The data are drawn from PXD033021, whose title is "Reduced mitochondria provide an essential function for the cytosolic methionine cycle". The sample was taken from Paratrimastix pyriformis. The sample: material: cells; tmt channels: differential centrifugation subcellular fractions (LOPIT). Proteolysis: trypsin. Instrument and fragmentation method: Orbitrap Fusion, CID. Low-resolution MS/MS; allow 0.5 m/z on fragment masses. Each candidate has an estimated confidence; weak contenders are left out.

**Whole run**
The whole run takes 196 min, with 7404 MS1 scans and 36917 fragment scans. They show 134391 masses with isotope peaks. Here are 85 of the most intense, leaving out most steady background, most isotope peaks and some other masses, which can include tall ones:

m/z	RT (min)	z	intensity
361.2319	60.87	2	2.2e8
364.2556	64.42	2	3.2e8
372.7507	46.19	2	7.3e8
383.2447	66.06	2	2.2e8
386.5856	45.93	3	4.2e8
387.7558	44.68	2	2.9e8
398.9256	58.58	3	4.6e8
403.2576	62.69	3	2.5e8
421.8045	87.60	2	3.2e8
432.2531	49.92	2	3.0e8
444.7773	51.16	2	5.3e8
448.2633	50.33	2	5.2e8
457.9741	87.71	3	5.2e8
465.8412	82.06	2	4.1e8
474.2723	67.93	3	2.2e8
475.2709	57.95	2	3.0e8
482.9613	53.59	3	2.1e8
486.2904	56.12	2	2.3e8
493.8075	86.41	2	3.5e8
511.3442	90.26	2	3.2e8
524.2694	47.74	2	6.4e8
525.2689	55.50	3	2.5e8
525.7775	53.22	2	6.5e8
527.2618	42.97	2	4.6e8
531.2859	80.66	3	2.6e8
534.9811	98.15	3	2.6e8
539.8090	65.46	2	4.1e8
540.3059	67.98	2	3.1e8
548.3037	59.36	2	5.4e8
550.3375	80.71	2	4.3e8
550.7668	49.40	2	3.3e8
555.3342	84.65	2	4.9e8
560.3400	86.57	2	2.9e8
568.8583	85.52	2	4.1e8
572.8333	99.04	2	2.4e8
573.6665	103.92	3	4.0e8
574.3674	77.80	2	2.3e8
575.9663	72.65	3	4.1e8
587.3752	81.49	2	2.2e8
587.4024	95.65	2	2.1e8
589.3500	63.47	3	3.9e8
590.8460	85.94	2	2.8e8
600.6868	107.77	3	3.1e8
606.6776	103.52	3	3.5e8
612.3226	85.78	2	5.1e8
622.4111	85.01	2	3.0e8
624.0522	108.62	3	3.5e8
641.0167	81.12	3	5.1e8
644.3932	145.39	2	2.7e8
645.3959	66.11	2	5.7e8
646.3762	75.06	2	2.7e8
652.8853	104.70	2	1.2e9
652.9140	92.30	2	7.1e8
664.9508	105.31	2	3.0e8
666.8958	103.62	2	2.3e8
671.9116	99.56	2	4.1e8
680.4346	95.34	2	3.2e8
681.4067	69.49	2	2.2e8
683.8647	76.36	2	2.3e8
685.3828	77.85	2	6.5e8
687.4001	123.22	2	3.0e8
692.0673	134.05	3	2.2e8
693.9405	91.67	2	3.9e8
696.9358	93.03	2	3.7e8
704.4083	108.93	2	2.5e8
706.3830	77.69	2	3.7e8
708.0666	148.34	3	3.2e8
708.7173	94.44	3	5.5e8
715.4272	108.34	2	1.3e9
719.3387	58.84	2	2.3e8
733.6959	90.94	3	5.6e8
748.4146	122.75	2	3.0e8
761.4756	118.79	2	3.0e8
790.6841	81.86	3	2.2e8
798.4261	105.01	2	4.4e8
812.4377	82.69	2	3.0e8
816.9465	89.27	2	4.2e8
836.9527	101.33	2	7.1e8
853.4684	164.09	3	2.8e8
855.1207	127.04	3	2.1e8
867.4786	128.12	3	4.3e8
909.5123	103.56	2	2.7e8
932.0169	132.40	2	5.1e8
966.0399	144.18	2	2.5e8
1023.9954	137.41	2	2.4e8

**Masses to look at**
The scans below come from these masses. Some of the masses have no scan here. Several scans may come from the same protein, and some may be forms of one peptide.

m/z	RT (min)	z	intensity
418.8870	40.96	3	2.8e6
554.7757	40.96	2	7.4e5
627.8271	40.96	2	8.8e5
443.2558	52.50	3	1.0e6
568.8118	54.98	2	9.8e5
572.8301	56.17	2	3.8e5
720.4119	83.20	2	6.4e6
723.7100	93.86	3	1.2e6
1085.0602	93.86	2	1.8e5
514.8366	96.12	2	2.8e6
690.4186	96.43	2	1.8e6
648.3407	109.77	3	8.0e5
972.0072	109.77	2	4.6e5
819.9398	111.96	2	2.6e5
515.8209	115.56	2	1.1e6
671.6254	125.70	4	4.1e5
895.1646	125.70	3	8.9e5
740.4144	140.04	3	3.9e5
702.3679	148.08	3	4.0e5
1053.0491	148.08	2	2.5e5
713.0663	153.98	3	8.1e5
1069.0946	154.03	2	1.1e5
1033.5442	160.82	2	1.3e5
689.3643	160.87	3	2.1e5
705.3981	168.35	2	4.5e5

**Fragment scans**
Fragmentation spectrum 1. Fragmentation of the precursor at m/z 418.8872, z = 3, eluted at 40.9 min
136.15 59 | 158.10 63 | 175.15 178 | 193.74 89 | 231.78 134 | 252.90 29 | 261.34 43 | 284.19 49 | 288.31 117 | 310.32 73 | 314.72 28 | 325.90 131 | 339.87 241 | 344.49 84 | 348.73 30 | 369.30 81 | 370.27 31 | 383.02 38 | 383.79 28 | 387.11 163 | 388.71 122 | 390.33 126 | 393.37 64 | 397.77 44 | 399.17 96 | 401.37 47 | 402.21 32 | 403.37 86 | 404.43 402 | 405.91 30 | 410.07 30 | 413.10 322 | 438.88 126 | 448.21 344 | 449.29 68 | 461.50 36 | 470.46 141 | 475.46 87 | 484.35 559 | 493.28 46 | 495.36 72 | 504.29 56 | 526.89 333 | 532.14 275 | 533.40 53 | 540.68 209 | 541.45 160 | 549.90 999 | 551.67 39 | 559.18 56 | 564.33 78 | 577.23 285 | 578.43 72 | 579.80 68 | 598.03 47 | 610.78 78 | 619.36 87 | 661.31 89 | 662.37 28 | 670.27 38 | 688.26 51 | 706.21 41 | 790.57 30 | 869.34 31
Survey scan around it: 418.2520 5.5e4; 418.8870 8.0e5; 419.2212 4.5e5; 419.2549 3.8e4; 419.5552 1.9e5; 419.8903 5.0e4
What it could be:
1. [+229.1629]-RYEEC[+57.0215]LR, confident
Protein: Linear gramicidin synthase subunit C (PAPYR_2616, A0ABQ8UQN4)
Peak labels: b5(2+) 484.35, b4(2+) 404.43, y3 448.21, prec-18(3+) 413.10, y4 577.23, b3(2+) 339.87, b6(2+) 540.68, y1 175.15, y2 288.31, b1(2+) 193.74, b3-17 661.31, b5-18(2+) 475.46, y4 iso1 578.43, y3 iso1 449.29, y1-17 158.10, immonium Y 136.15, y5 706.21, y6 869.34, b3-17 iso1 662.37

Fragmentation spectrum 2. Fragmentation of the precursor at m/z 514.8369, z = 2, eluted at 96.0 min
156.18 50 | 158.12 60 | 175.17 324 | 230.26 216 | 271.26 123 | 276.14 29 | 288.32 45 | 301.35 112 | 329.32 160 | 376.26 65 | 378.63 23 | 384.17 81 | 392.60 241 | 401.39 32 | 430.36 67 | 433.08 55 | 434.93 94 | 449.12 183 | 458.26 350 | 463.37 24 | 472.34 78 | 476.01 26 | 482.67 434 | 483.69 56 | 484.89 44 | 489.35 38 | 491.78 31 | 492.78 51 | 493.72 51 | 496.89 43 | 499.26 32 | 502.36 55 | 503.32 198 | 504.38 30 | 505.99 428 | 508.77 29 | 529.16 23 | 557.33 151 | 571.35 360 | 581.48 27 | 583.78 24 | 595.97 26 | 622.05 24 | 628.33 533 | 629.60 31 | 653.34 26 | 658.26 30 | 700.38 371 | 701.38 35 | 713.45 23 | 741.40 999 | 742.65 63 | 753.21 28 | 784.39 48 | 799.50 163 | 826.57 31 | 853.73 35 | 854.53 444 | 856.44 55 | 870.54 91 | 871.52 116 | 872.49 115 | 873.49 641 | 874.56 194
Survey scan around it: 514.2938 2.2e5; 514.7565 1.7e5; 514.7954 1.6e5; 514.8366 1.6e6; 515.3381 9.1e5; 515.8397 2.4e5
What it could be:
1. [+229.1629]-VEVALLR, fairly confident
Protein: Linear gramicidin synthase subunit C (PAPYR_2616, A0ABQ8UQN4)
Peak labels: b5 741.40, b4 628.33, b6 854.53, prec-18(2+) 505.99, y6 700.38, y5 571.35, b2 458.26, y1 175.17, b1 329.32, b3 557.33, a1 301.35, y3-17 384.17, y4 472.34, a2 430.36, y1-17 158.12, y2 288.32, y6 iso1 701.38, y3 401.39, a6 826.57, a5 713.45

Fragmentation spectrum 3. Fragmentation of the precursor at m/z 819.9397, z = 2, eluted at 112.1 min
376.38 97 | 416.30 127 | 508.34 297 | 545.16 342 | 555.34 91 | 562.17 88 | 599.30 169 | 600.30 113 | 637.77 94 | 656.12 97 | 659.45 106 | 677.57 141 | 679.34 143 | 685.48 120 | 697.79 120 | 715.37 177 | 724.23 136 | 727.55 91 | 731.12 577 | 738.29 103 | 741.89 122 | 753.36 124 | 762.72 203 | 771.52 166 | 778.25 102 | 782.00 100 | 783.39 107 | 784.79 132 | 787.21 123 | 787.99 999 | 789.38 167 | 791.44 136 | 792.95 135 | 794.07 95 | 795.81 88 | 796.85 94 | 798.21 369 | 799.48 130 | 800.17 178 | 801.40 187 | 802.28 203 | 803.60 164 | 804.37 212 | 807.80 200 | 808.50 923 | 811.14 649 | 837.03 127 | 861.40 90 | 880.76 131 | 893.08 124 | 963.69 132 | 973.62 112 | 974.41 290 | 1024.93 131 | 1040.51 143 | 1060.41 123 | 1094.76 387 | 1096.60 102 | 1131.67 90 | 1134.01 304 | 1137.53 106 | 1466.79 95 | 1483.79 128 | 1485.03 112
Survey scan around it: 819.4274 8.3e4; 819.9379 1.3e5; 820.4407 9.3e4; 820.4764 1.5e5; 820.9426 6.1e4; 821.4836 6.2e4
What it could be:
1. [+229.1629]-TVDNMALYVVER, doubtful
Protein: Linear gramicidin synthase subunit C (PAPYR_2616, A0ABQ8UQN4), if the peptide is right
Peak labels: prec-18(2+) 811.14, y9 1094.76, b3 545.16, b7 974.41, b8 1137.53, b4 659.45, y6 778.25, b6 861.40

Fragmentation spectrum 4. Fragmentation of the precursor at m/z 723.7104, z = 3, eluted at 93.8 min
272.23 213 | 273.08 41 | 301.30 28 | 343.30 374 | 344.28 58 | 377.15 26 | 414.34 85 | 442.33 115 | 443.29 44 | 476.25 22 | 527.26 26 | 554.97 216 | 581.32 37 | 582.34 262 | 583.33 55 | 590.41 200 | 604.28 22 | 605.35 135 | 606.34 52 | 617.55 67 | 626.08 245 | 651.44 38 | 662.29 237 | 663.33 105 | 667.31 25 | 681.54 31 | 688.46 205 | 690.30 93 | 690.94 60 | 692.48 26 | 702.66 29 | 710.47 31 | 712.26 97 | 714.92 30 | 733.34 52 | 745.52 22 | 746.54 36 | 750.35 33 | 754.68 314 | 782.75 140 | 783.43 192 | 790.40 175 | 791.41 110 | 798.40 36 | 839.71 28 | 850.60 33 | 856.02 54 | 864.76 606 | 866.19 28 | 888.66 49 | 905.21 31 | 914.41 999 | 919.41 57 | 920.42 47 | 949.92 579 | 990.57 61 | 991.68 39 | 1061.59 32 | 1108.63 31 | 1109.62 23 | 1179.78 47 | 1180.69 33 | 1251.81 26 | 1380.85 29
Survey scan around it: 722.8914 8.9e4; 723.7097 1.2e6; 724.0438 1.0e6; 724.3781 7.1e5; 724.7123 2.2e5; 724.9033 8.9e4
What it could be:
1. [+229.1629]-ALPAPADNEAAEGAGYVAPR, confident
Protein: Linear gramicidin synthase subunit C (PAPYR_2616, A0ABQ8UQN4)
Peak labels: b17(2+) 914.41, b16(2+) 864.76, b18(2+) 949.92, y3 343.30, b14(2+) 754.68, b4 582.34, b11(2+) 626.08, y6 662.29, b9(2+) 554.97, y2 272.23, b10(2+) 590.41, y8 790.40, b15(2+) 782.75, y5 605.35, y4 442.33, y8 iso1 791.41, y6 iso1 663.33, b12(2+) 690.30, b2 414.34, y10 990.57, y9 919.41, b4 iso1 583.33, y5 iso1 606.34, b10 1179.78, y4 iso1 443.29, y10 iso1 991.68, a5 651.44, b10-18(2+) 581.32, b10 iso1 1180.69, y11 1061.59, b9 1108.63, b12-18(2+) 681.54, b1 301.30, b9 iso1 1109.62, b14-18(2+) 745.52

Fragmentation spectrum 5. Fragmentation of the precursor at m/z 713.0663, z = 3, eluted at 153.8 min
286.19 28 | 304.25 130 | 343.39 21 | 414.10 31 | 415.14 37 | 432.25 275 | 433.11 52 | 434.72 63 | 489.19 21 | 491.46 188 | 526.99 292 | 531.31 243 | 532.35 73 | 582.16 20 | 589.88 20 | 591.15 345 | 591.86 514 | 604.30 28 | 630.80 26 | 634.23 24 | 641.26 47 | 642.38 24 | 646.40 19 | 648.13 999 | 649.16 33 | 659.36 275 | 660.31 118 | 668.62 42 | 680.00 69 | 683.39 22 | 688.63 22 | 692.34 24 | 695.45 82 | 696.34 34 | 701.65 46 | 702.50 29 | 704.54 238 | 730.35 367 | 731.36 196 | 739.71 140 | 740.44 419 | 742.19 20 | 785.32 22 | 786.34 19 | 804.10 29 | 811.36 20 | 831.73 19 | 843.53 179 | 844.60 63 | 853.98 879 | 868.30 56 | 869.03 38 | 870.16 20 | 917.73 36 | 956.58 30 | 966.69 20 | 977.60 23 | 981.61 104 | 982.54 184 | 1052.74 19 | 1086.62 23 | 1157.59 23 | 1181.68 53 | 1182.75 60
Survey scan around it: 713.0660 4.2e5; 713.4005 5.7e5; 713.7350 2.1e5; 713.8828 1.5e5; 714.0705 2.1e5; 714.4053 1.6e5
What it could be:
1. [+229.1629]-IGGPEQGLAELLAQVQER, confident
Protein: Linear gramicidin synthase subunit C (PAPYR_2616, A0ABQ8UQN4)
Peak labels: b11(2+) 648.13, b15(2+) 853.98, y6 730.35, b10(2+) 591.15, b9(2+) 526.99, y3 432.25, y5 659.36, y4 531.31, b12(2+) 704.54, y6 iso1 731.36, b8(2+) 491.46, y7 843.53, b13(2+) 739.71, y2 304.25, y5 iso1 660.31, b8 981.61, b12-18(2+) 695.45, y4 iso1 532.35, b10 1181.68, y3 iso1 433.11, y5-18 641.26, b16(2+) 917.73, y8 956.58, b14(2+) 804.10, y2-18 286.19, b5 683.39, b1 343.39, b9 1052.74

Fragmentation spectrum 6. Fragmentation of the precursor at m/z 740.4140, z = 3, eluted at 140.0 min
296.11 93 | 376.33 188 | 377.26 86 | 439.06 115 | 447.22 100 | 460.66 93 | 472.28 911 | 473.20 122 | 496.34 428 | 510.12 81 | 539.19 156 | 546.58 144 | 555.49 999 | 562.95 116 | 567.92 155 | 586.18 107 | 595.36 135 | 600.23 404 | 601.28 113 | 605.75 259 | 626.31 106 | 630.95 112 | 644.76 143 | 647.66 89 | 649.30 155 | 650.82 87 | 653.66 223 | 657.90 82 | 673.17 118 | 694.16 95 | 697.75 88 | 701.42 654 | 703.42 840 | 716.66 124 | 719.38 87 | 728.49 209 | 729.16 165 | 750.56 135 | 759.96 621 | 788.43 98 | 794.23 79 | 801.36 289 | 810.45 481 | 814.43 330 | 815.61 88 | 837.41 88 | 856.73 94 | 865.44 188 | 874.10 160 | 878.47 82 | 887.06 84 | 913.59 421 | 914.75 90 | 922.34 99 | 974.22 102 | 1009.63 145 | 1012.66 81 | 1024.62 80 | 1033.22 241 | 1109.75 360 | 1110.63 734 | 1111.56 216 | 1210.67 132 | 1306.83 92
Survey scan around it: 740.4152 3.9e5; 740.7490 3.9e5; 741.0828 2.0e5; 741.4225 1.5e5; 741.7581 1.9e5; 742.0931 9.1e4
What it could be:
1. [+229.1629]-FMLTDTATPVVITQPSLR, confident
Protein: Linear gramicidin synthase subunit C (PAPYR_2616, A0ABQ8UQN4)
Peak labels: y10(2+) 555.49, y4 472.28, b11(2+) 703.42, b8 1110.63, y6 701.42, b12(2+) 759.96, b13(2+) 810.45, y8 913.59, y5 600.23, y10 1109.75, y7 814.43, y11(2+) 605.75, b8 iso1 1111.56, b7 1009.63, b9-18(2+) 595.36, y11 1210.67, y4 iso1 473.20, y5 iso1 601.28, y16(2+) 856.73, b10 1306.83, y8 iso1 914.75, y7 iso1 815.61, b5 837.41, y9 1012.66

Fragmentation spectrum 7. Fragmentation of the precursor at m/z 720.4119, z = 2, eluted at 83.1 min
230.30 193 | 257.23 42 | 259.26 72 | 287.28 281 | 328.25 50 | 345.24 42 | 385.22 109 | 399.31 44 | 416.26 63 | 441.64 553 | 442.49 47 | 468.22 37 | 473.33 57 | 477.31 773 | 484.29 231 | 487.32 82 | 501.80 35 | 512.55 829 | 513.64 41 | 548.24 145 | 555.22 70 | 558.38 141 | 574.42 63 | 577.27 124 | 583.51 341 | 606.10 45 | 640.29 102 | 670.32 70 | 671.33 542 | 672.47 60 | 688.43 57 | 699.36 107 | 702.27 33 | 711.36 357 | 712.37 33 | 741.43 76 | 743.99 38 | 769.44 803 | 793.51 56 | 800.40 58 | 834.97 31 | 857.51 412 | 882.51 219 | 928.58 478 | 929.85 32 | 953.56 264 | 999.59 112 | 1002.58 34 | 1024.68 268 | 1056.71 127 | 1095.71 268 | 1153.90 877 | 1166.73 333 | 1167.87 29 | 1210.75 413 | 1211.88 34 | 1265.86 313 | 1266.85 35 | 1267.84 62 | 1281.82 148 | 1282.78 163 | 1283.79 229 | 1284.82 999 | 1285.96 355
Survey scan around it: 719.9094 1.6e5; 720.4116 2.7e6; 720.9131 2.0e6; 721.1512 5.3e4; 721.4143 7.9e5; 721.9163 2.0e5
What it could be:
1. [+229.1629]-GPGAAGELAAAAVR, confident
Protein: Linear gramicidin synthase subunit C (PAPYR_2616, A0ABQ8UQN4)
Peak labels: y13 1153.90, b4 512.55, b7 769.44, b3 441.64, y7 671.33, y10 928.58, y9 857.51, prec-18(2+) 711.36, b5 583.51, b12 1166.73, b13 1265.86, b1 287.28, b11 1095.71, b10 1024.68, b9 953.56, a4 484.29, b8 882.51, y6 558.38, y12 1056.71, y13(2+) 577.27, y11 999.59, b6 640.29, y5 487.32, a7 741.43, a1 259.26, y4 416.26, y7 iso1 672.47, y8 800.40, y3-17 328.25, b3 iso1 442.49, y4-17 399.31, y2-17 257.23, y3 345.24, b4 iso1 513.64, b13 iso1 1266.85, b12 iso1 1167.87

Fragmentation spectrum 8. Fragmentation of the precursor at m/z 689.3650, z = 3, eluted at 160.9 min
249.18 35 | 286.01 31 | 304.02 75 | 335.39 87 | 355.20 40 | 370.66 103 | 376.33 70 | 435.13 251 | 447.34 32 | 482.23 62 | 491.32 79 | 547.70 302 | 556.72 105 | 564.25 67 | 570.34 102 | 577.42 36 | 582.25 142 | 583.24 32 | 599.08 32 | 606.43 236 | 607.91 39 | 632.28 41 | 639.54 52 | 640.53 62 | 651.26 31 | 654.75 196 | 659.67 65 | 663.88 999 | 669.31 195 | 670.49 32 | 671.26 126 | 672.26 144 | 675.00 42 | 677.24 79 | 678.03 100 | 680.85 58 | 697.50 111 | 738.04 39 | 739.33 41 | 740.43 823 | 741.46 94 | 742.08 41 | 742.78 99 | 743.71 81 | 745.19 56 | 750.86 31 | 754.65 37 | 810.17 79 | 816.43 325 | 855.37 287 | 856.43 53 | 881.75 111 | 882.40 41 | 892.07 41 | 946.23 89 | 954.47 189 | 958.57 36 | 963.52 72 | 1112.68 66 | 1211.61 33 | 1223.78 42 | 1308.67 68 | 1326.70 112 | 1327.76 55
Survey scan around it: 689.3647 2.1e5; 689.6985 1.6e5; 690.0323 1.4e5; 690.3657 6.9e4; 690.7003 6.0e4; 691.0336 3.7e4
What it could be:
1. [+229.1629]-LLNVAPGSMVC[+57.0215]LFMER, confident
Protein: Linear gramicidin synthase subunit C (PAPYR_2616, A0ABQ8UQN4)
Peak labels: y11(2+) 663.88, b5 740.43, b13(2+) 816.43, b9-18(2+) 547.70, y6 855.37, y3 435.13, b10(2+) or y10-18(2+) 606.43, y11-18(2+) 654.75, b4 669.31, y7 954.47, y4 582.25, y11 1326.70, b14(2+) 881.75, b9(2+) 556.72, b3 570.34, b12(2+) 742.78, b5 iso1 741.46, b15(2+) 946.23, b4(2+) 335.39, b8(2+) 491.32, y2 304.02, b8-18 963.52, y4-18 564.25, b9 1112.68, b8-18(2+) 482.23, y11 iso1 1327.76, y6 iso1 856.43, b4 iso1 670.49, y4 iso1 583.24

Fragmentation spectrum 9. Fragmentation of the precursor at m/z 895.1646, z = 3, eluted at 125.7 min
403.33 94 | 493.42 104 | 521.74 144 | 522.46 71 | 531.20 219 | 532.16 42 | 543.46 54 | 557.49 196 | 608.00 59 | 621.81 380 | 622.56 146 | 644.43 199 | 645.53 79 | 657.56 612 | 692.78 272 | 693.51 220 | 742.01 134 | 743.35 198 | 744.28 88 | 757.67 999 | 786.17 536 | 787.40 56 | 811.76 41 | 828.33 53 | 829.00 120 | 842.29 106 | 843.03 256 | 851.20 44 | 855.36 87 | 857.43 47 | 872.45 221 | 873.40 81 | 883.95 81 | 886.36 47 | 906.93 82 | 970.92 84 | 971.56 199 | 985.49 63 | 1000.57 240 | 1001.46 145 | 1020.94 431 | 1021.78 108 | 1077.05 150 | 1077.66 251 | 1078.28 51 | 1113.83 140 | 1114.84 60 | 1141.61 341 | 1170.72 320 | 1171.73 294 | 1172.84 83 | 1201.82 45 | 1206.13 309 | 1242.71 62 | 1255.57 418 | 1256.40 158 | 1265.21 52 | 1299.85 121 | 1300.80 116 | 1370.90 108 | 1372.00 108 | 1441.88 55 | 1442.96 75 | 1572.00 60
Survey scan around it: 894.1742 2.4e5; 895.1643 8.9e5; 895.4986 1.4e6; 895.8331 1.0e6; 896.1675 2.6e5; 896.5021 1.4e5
What it could be:
1. [+229.1629]-K[+229.1629]GAAAGAGAEAAEGLQEVLQEVR, confident
Protein: Linear gramicidin synthase subunit C (PAPYR_2616, A0ABQ8UQN4)
Peak labels: b13(2+) 757.67, b11(2+) 657.56, y14(2+) or b14(2+) 786.17, y21(2+) or b18(2+) 1020.94, b22(2+) 1255.57, b10(2+) 621.81, b20(2+) 1141.61, y10 1170.72, b21(2+) 1206.13, y10 iso1 1171.73, b12(2+) 692.78, y8 1000.57, y7 872.45, y4 531.20, y5 or b2 644.43, y6 743.35, b9(2+) or y9(2+) 557.49, b19(2+) 1077.05, y8 iso1 1001.46, b8(2+) 521.74, b9 or y9 1113.83, y11 1299.85, y11 iso1 1300.80, y12 1370.90, y12 iso1 1372.00, b15(2+) 842.29, b7(2+) 493.42, y3 403.33, y6 iso1 744.28, y7-17 855.36, b17(2+) 970.92, b16(2+) 906.93, y7 iso1 873.40, b10 1242.71, y13 1441.88, b5 857.43, y4 iso1 532.16

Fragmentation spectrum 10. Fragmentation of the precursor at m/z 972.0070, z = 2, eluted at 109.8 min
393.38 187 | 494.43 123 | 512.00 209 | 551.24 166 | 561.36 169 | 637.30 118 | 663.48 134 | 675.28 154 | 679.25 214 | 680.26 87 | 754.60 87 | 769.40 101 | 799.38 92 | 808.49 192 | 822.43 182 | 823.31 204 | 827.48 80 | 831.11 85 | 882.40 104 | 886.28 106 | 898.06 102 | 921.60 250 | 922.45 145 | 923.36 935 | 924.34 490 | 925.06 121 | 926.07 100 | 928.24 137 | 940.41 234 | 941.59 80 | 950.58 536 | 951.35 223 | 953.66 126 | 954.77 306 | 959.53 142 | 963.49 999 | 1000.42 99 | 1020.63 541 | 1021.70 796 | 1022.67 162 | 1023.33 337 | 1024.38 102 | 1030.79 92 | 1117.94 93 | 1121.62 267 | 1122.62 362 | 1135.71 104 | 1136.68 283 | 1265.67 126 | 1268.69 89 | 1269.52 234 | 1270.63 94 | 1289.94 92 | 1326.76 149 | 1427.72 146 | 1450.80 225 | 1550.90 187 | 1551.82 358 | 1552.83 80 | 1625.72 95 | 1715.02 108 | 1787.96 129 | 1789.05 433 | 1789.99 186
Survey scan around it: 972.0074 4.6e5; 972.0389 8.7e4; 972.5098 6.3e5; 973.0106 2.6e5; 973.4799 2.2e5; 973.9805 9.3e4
What it could be:
1. [+229.1629]-YTGQEDVVFGTVVSGR, confident
Protein: Linear gramicidin synthase subunit C (PAPYR_2616, A0ABQ8UQN4)
Peak labels: prec-18(2+) 963.49, b6 923.36, y10 1020.63, b6 iso1 924.34, b8 1121.62, y9 921.60, b5 808.49, y15 1550.90, b1 393.38, y8 822.43, b3 551.24, y9 iso1 922.45, b2 494.43, y11 1135.71, b9 1268.69

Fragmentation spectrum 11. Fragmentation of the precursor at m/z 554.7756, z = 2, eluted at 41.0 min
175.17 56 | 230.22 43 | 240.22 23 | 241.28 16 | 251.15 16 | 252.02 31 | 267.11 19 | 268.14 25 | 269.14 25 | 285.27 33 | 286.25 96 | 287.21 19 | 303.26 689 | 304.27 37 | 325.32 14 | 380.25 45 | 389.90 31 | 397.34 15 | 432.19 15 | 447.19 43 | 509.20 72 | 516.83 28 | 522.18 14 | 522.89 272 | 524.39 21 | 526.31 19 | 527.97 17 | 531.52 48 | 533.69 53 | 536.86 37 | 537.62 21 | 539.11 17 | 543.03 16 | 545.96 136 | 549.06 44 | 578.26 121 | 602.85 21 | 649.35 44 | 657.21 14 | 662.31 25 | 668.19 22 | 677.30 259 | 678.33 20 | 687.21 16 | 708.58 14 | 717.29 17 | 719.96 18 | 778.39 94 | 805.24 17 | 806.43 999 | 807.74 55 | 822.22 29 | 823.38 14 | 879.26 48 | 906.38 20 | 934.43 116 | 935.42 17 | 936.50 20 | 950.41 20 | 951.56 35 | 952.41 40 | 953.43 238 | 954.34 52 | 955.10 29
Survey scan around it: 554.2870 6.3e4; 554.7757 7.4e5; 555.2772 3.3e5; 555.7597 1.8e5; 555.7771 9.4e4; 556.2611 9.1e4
What it could be:
1. [+229.1629]-GC[+57.0215]MVEQR, confident
Protein: Linear gramicidin synthase subunit C (PAPYR_2616, A0ABQ8UQN4)
Peak labels: b5 806.43, y2 303.26, b4 677.30, prec-18(2+) 545.96, b3 578.26, b6 934.43, y2-17 286.25, a5 778.39, y1 175.17, a4 649.35, b2 447.19, y2-18 285.27, y5 662.31, b4 iso1 678.33, b6 iso1 935.42

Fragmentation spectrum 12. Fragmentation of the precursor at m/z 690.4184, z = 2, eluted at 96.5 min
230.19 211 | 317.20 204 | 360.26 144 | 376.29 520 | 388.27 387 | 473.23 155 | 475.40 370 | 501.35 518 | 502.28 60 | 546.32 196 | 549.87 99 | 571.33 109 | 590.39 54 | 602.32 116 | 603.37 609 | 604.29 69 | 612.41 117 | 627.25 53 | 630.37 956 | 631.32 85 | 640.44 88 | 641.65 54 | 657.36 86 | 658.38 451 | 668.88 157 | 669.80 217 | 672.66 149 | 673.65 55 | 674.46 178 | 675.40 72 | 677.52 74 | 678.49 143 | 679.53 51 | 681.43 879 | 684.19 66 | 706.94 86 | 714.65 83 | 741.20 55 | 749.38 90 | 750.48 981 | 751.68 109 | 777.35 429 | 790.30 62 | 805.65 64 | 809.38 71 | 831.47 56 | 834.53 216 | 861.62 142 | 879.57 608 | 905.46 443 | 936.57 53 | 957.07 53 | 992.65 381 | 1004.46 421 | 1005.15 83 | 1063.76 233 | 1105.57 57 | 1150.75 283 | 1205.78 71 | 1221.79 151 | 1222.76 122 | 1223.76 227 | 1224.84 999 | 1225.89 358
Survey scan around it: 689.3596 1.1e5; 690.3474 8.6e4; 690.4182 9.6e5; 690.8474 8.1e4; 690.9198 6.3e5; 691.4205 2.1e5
What it could be:
1. [+229.1629]-SALEFGAVK[+229.1629], confident
Protein: Linear gramicidin synthase subunit C (PAPYR_2616, A0ABQ8UQN4)
Peak labels: y5 750.48, b4 630.37, prec-18(2+) 681.43, y4 603.37, y6 879.57, y1 376.29, b3 501.35, b7 905.46, b5 777.35, b8 1004.46, b2 388.27, y7 992.65, y2 475.40, y8 1063.76, b6 834.53, b1 317.20, y3 546.32, a3 473.23, a2 360.26, b4-18 612.41, y5 iso1 751.68, b4 iso1 631.32, y4 iso1 604.29, b3 iso1 502.28

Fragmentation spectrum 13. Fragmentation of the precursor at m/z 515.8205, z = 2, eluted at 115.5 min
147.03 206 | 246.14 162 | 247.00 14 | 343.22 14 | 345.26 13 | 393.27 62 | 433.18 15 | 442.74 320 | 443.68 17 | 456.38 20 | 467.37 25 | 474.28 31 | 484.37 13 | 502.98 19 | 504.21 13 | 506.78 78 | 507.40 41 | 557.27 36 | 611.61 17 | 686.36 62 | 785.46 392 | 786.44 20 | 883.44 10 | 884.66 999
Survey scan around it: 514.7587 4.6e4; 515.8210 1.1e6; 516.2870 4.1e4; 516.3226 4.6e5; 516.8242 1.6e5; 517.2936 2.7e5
What it could be:
1. [+229.1629]-MLTLPAR, doubtful
Protein: Linear gramicidin synthase subunit C (PAPYR_2616, A0ABQ8UQN4), if the peptide is right
Peak labels: b5 785.46, y2 246.14, prec-18(2+) 506.78, b2 474.28, b5 iso1 786.44, y3 343.22

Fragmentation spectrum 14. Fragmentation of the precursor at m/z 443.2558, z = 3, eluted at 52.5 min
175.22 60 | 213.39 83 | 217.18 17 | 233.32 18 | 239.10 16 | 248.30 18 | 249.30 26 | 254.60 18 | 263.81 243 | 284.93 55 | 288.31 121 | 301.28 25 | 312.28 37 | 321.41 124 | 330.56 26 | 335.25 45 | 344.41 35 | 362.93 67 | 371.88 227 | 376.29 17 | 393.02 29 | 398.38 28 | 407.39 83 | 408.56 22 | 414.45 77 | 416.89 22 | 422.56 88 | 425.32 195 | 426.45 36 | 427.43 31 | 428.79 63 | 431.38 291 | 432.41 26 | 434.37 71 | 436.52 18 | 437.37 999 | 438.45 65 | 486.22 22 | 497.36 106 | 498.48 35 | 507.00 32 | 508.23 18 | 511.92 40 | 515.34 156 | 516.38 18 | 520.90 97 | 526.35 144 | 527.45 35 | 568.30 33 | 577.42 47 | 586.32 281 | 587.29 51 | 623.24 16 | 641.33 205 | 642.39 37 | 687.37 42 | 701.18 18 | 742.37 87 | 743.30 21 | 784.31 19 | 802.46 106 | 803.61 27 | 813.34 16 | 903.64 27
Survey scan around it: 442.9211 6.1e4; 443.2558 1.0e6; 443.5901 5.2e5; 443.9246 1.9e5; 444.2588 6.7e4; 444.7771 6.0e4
What it could be:
1. [+229.1629]-ALTATDTHIR, confident
Protein: Linear gramicidin synthase subunit C (PAPYR_2616, A0ABQ8UQN4)
Peak labels: prec-18(3+) 437.37, b4 586.32, y4(2+) 263.81, y6(2+) 371.88, y5 641.33, y3 425.32, b3 515.34, y4 526.35, y5(2+) 321.41, y2 288.31, b3-18 497.36, b6 802.46, b8(2+) 520.90, y6 742.37, y3(2+) 213.39, y7(2+) 407.39, b2 414.45, y1 175.22, b4 iso1 587.29, b9(2+) 577.42, b5-18(2+) 335.25, b5 687.37, y5 iso1 642.39, y3 iso1 426.45, b5(2+) 344.41, b3-18 iso1 498.48, y4 iso1 527.45, b7 903.64, b6 iso1 803.61, b1 301.28, y6 iso1 743.30, b3 iso1 516.38

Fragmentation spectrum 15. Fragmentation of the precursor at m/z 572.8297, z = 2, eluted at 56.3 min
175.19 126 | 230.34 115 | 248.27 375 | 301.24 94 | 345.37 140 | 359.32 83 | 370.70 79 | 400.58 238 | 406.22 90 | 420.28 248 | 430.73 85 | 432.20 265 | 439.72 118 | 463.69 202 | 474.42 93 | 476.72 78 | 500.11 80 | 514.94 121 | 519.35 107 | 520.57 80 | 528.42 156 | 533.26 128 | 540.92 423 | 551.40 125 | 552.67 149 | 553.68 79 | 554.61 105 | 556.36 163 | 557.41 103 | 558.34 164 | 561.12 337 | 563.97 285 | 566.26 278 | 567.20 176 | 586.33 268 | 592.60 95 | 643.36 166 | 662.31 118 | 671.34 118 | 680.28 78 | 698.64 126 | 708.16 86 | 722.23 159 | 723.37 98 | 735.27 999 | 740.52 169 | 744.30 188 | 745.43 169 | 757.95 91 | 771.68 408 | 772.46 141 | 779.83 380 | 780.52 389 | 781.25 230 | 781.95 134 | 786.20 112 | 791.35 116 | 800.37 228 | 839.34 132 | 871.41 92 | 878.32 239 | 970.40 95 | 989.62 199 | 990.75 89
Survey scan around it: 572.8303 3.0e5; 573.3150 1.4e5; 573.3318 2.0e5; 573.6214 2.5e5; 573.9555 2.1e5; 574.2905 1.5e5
What it could be:
1. [+229.1629]-EAQIEAVR, confident
Protein: Linear gramicidin synthase subunit C (PAPYR_2616, A0ABQ8UQN4)
Peak labels: prec-18(2+) 563.97, b5 800.37, b3 558.34, y3 345.37, y1 175.19, b4 671.34, b7 970.40, y4 474.42, b6 871.41, b1 359.32

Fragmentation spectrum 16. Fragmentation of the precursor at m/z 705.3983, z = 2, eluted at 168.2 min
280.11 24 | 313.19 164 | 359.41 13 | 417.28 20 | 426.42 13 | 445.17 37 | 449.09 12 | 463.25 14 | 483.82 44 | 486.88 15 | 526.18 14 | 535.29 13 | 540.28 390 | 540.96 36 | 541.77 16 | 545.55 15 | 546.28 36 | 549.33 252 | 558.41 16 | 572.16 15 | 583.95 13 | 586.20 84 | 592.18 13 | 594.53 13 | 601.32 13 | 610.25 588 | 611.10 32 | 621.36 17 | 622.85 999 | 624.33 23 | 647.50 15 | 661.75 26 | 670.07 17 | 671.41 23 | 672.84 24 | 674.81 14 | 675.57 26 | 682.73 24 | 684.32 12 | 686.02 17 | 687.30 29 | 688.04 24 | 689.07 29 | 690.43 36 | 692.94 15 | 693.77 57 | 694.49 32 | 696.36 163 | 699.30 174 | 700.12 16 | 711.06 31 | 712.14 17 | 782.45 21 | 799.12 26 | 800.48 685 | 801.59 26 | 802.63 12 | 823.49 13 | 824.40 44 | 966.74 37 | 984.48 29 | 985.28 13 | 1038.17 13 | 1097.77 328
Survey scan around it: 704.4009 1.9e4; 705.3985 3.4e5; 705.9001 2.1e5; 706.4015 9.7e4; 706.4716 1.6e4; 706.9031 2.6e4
What it could be:
1. [+229.1629]-EQVLTPSLFF, confident
Protein: Linear gramicidin synthase subunit C (PAPYR_2616, A0ABQ8UQN4)
Peak labels: b5 800.48, y5 610.25, b8 1097.77, b4 699.30, y2 313.19, prec-18(2+) 696.36, b3 586.20, y7 824.40, y5 iso1 611.10, b7 984.48, b5 iso1 801.59, a4 671.41, b5-18 782.45, b4 iso1 700.12, b7 iso1 985.28

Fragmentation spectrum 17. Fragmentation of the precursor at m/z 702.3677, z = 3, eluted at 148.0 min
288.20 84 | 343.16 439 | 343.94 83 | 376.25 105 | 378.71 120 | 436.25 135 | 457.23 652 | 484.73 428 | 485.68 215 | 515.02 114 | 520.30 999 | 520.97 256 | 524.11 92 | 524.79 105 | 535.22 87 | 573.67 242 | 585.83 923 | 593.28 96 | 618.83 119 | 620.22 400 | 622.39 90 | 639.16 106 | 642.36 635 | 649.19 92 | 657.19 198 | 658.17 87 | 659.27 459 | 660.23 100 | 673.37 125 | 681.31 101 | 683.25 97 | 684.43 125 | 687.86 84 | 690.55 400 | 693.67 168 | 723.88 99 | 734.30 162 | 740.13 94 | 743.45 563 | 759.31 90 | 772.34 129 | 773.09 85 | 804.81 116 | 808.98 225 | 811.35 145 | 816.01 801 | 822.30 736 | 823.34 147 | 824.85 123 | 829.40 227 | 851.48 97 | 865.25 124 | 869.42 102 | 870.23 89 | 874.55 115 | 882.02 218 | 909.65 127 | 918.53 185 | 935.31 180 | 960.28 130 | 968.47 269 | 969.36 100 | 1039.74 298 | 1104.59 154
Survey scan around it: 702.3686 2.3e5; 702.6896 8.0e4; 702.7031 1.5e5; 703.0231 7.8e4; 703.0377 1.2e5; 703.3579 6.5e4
What it could be:
1. [+229.1629]-DGASVPLVAMLDSYNPAR, confident
Protein: Linear gramicidin synthase subunit C (PAPYR_2616, A0ABQ8UQN4)
Peak labels: b9(2+) 520.30, b10(2+) 585.83, b14-18(2+) 816.01, y7 822.30, y4 457.23, b11(2+) 642.36, b13(2+) 743.45, b5 659.27, y3 343.16, b8(2+) 484.73, y5 620.22, b8 968.47, b15(2+) 882.02, y8 935.31, y7 iso1 823.34, b14(2+) 824.85, y11(2+) 618.83, b7 869.42, b5 iso1 660.23, b8 iso1 969.36, y13(2+) 723.88

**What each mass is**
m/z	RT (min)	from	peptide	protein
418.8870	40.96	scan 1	[+229.1629]-RYEEC[+57.0215]LR	Linear gramicidin synthase subunit C (A0ABQ8UQN4)
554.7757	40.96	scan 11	[+229.1629]-GC[+57.0215]MVEQR	Linear gramicidin synthase subunit C (A0ABQ8UQN4)
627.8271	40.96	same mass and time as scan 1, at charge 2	[+229.1629]-RYEEC[+57.0215]LR	Linear gramicidin synthase subunit C (A0ABQ8UQN4)
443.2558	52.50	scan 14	[+229.1629]-ALTATDTHIR	Linear gramicidin synthase subunit C (A0ABQ8UQN4)
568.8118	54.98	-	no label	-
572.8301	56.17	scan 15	[+229.1629]-EAQIEAVR	Linear gramicidin synthase subunit C (A0ABQ8UQN4)
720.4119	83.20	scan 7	[+229.1629]-GPGAAGELAAAAVR	Linear gramicidin synthase subunit C (A0ABQ8UQN4)
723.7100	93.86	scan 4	[+229.1629]-ALPAPADNEAAEGAGYVAPR	Linear gramicidin synthase subunit C (A0ABQ8UQN4)
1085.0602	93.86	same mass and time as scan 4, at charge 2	[+229.1629]-ALPAPADNEAAEGAGYVAPR	Linear gramicidin synthase subunit C (A0ABQ8UQN4)
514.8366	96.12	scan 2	[+229.1629]-VEVALLR	Linear gramicidin synthase subunit C (A0ABQ8UQN4)
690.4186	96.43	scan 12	[+229.1629]-SALEFGAVK[+229.1629]	Linear gramicidin synthase subunit C (A0ABQ8UQN4)
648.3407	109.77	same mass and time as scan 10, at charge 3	[+229.1629]-YTGQEDVVFGTVVSGR	Linear gramicidin synthase subunit C (A0ABQ8UQN4)
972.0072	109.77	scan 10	[+229.1629]-YTGQEDVVFGTVVSGR	Linear gramicidin synthase subunit C (A0ABQ8UQN4)
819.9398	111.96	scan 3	[+229.1629]-TVDNMALYVVER (only a guess)	Linear gramicidin synthase subunit C (A0ABQ8UQN4), if the peptide is right
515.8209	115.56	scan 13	[+229.1629]-MLTLPAR (only a guess)	Linear gramicidin synthase subunit C (A0ABQ8UQN4), if the peptide is right
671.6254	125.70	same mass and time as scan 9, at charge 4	[+229.1629]-K[+229.1629]GAAAGAGAEAAEGLQEVLQEVR	Linear gramicidin synthase subunit C (A0ABQ8UQN4)
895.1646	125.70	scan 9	[+229.1629]-K[+229.1629]GAAAGAGAEAAEGLQEVLQEVR	Linear gramicidin synthase subunit C (A0ABQ8UQN4)
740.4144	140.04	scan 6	[+229.1629]-FMLTDTATPVVITQPSLR	Linear gramicidin synthase subunit C (A0ABQ8UQN4)
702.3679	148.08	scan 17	[+229.1629]-DGASVPLVAMLDSYNPAR	Linear gramicidin synthase subunit C (A0ABQ8UQN4)
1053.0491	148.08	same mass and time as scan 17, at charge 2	[+229.1629]-DGASVPLVAMLDSYNPAR	Linear gramicidin synthase subunit C (A0ABQ8UQN4)
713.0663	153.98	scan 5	[+229.1629]-IGGPEQGLAELLAQVQER	Linear gramicidin synthase subunit C (A0ABQ8UQN4)
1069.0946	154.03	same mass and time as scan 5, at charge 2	[+229.1629]-IGGPEQGLAELLAQVQER	Linear gramicidin synthase subunit C (A0ABQ8UQN4)
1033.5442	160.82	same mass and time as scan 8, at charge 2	[+229.1629]-LLNVAPGSMVC[+57.0215]LFMER	Linear gramicidin synthase subunit C (A0ABQ8UQN4)
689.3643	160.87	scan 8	[+229.1629]-LLNVAPGSMVC[+57.0215]LFMER	Linear gramicidin synthase subunit C (A0ABQ8UQN4)
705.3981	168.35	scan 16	[+229.1629]-EQVLTPSLFF	Linear gramicidin synthase subunit C (A0ABQ8UQN4)

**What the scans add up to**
- Scans 1, 2, 4, 5, 6, 7, 8, 9, 10, 11, 12, 14, 15, 16 and 17: 15 peptides of Linear gramicidin synthase subunit C (PAPYR_2616, A0ABQ8UQN4). These scans cover residues 2198-2204, 2224-2260, 2664-2670, 2984-2999, 3023-3040, 4021-4029, 4095-4112, 4182-4188, 4239-4248, 4500-4507, 5798-5813, 7849-7868, 9098-9107 and 11761-11778 of its 11905 residues. Scans 3 and 13 may belong here too.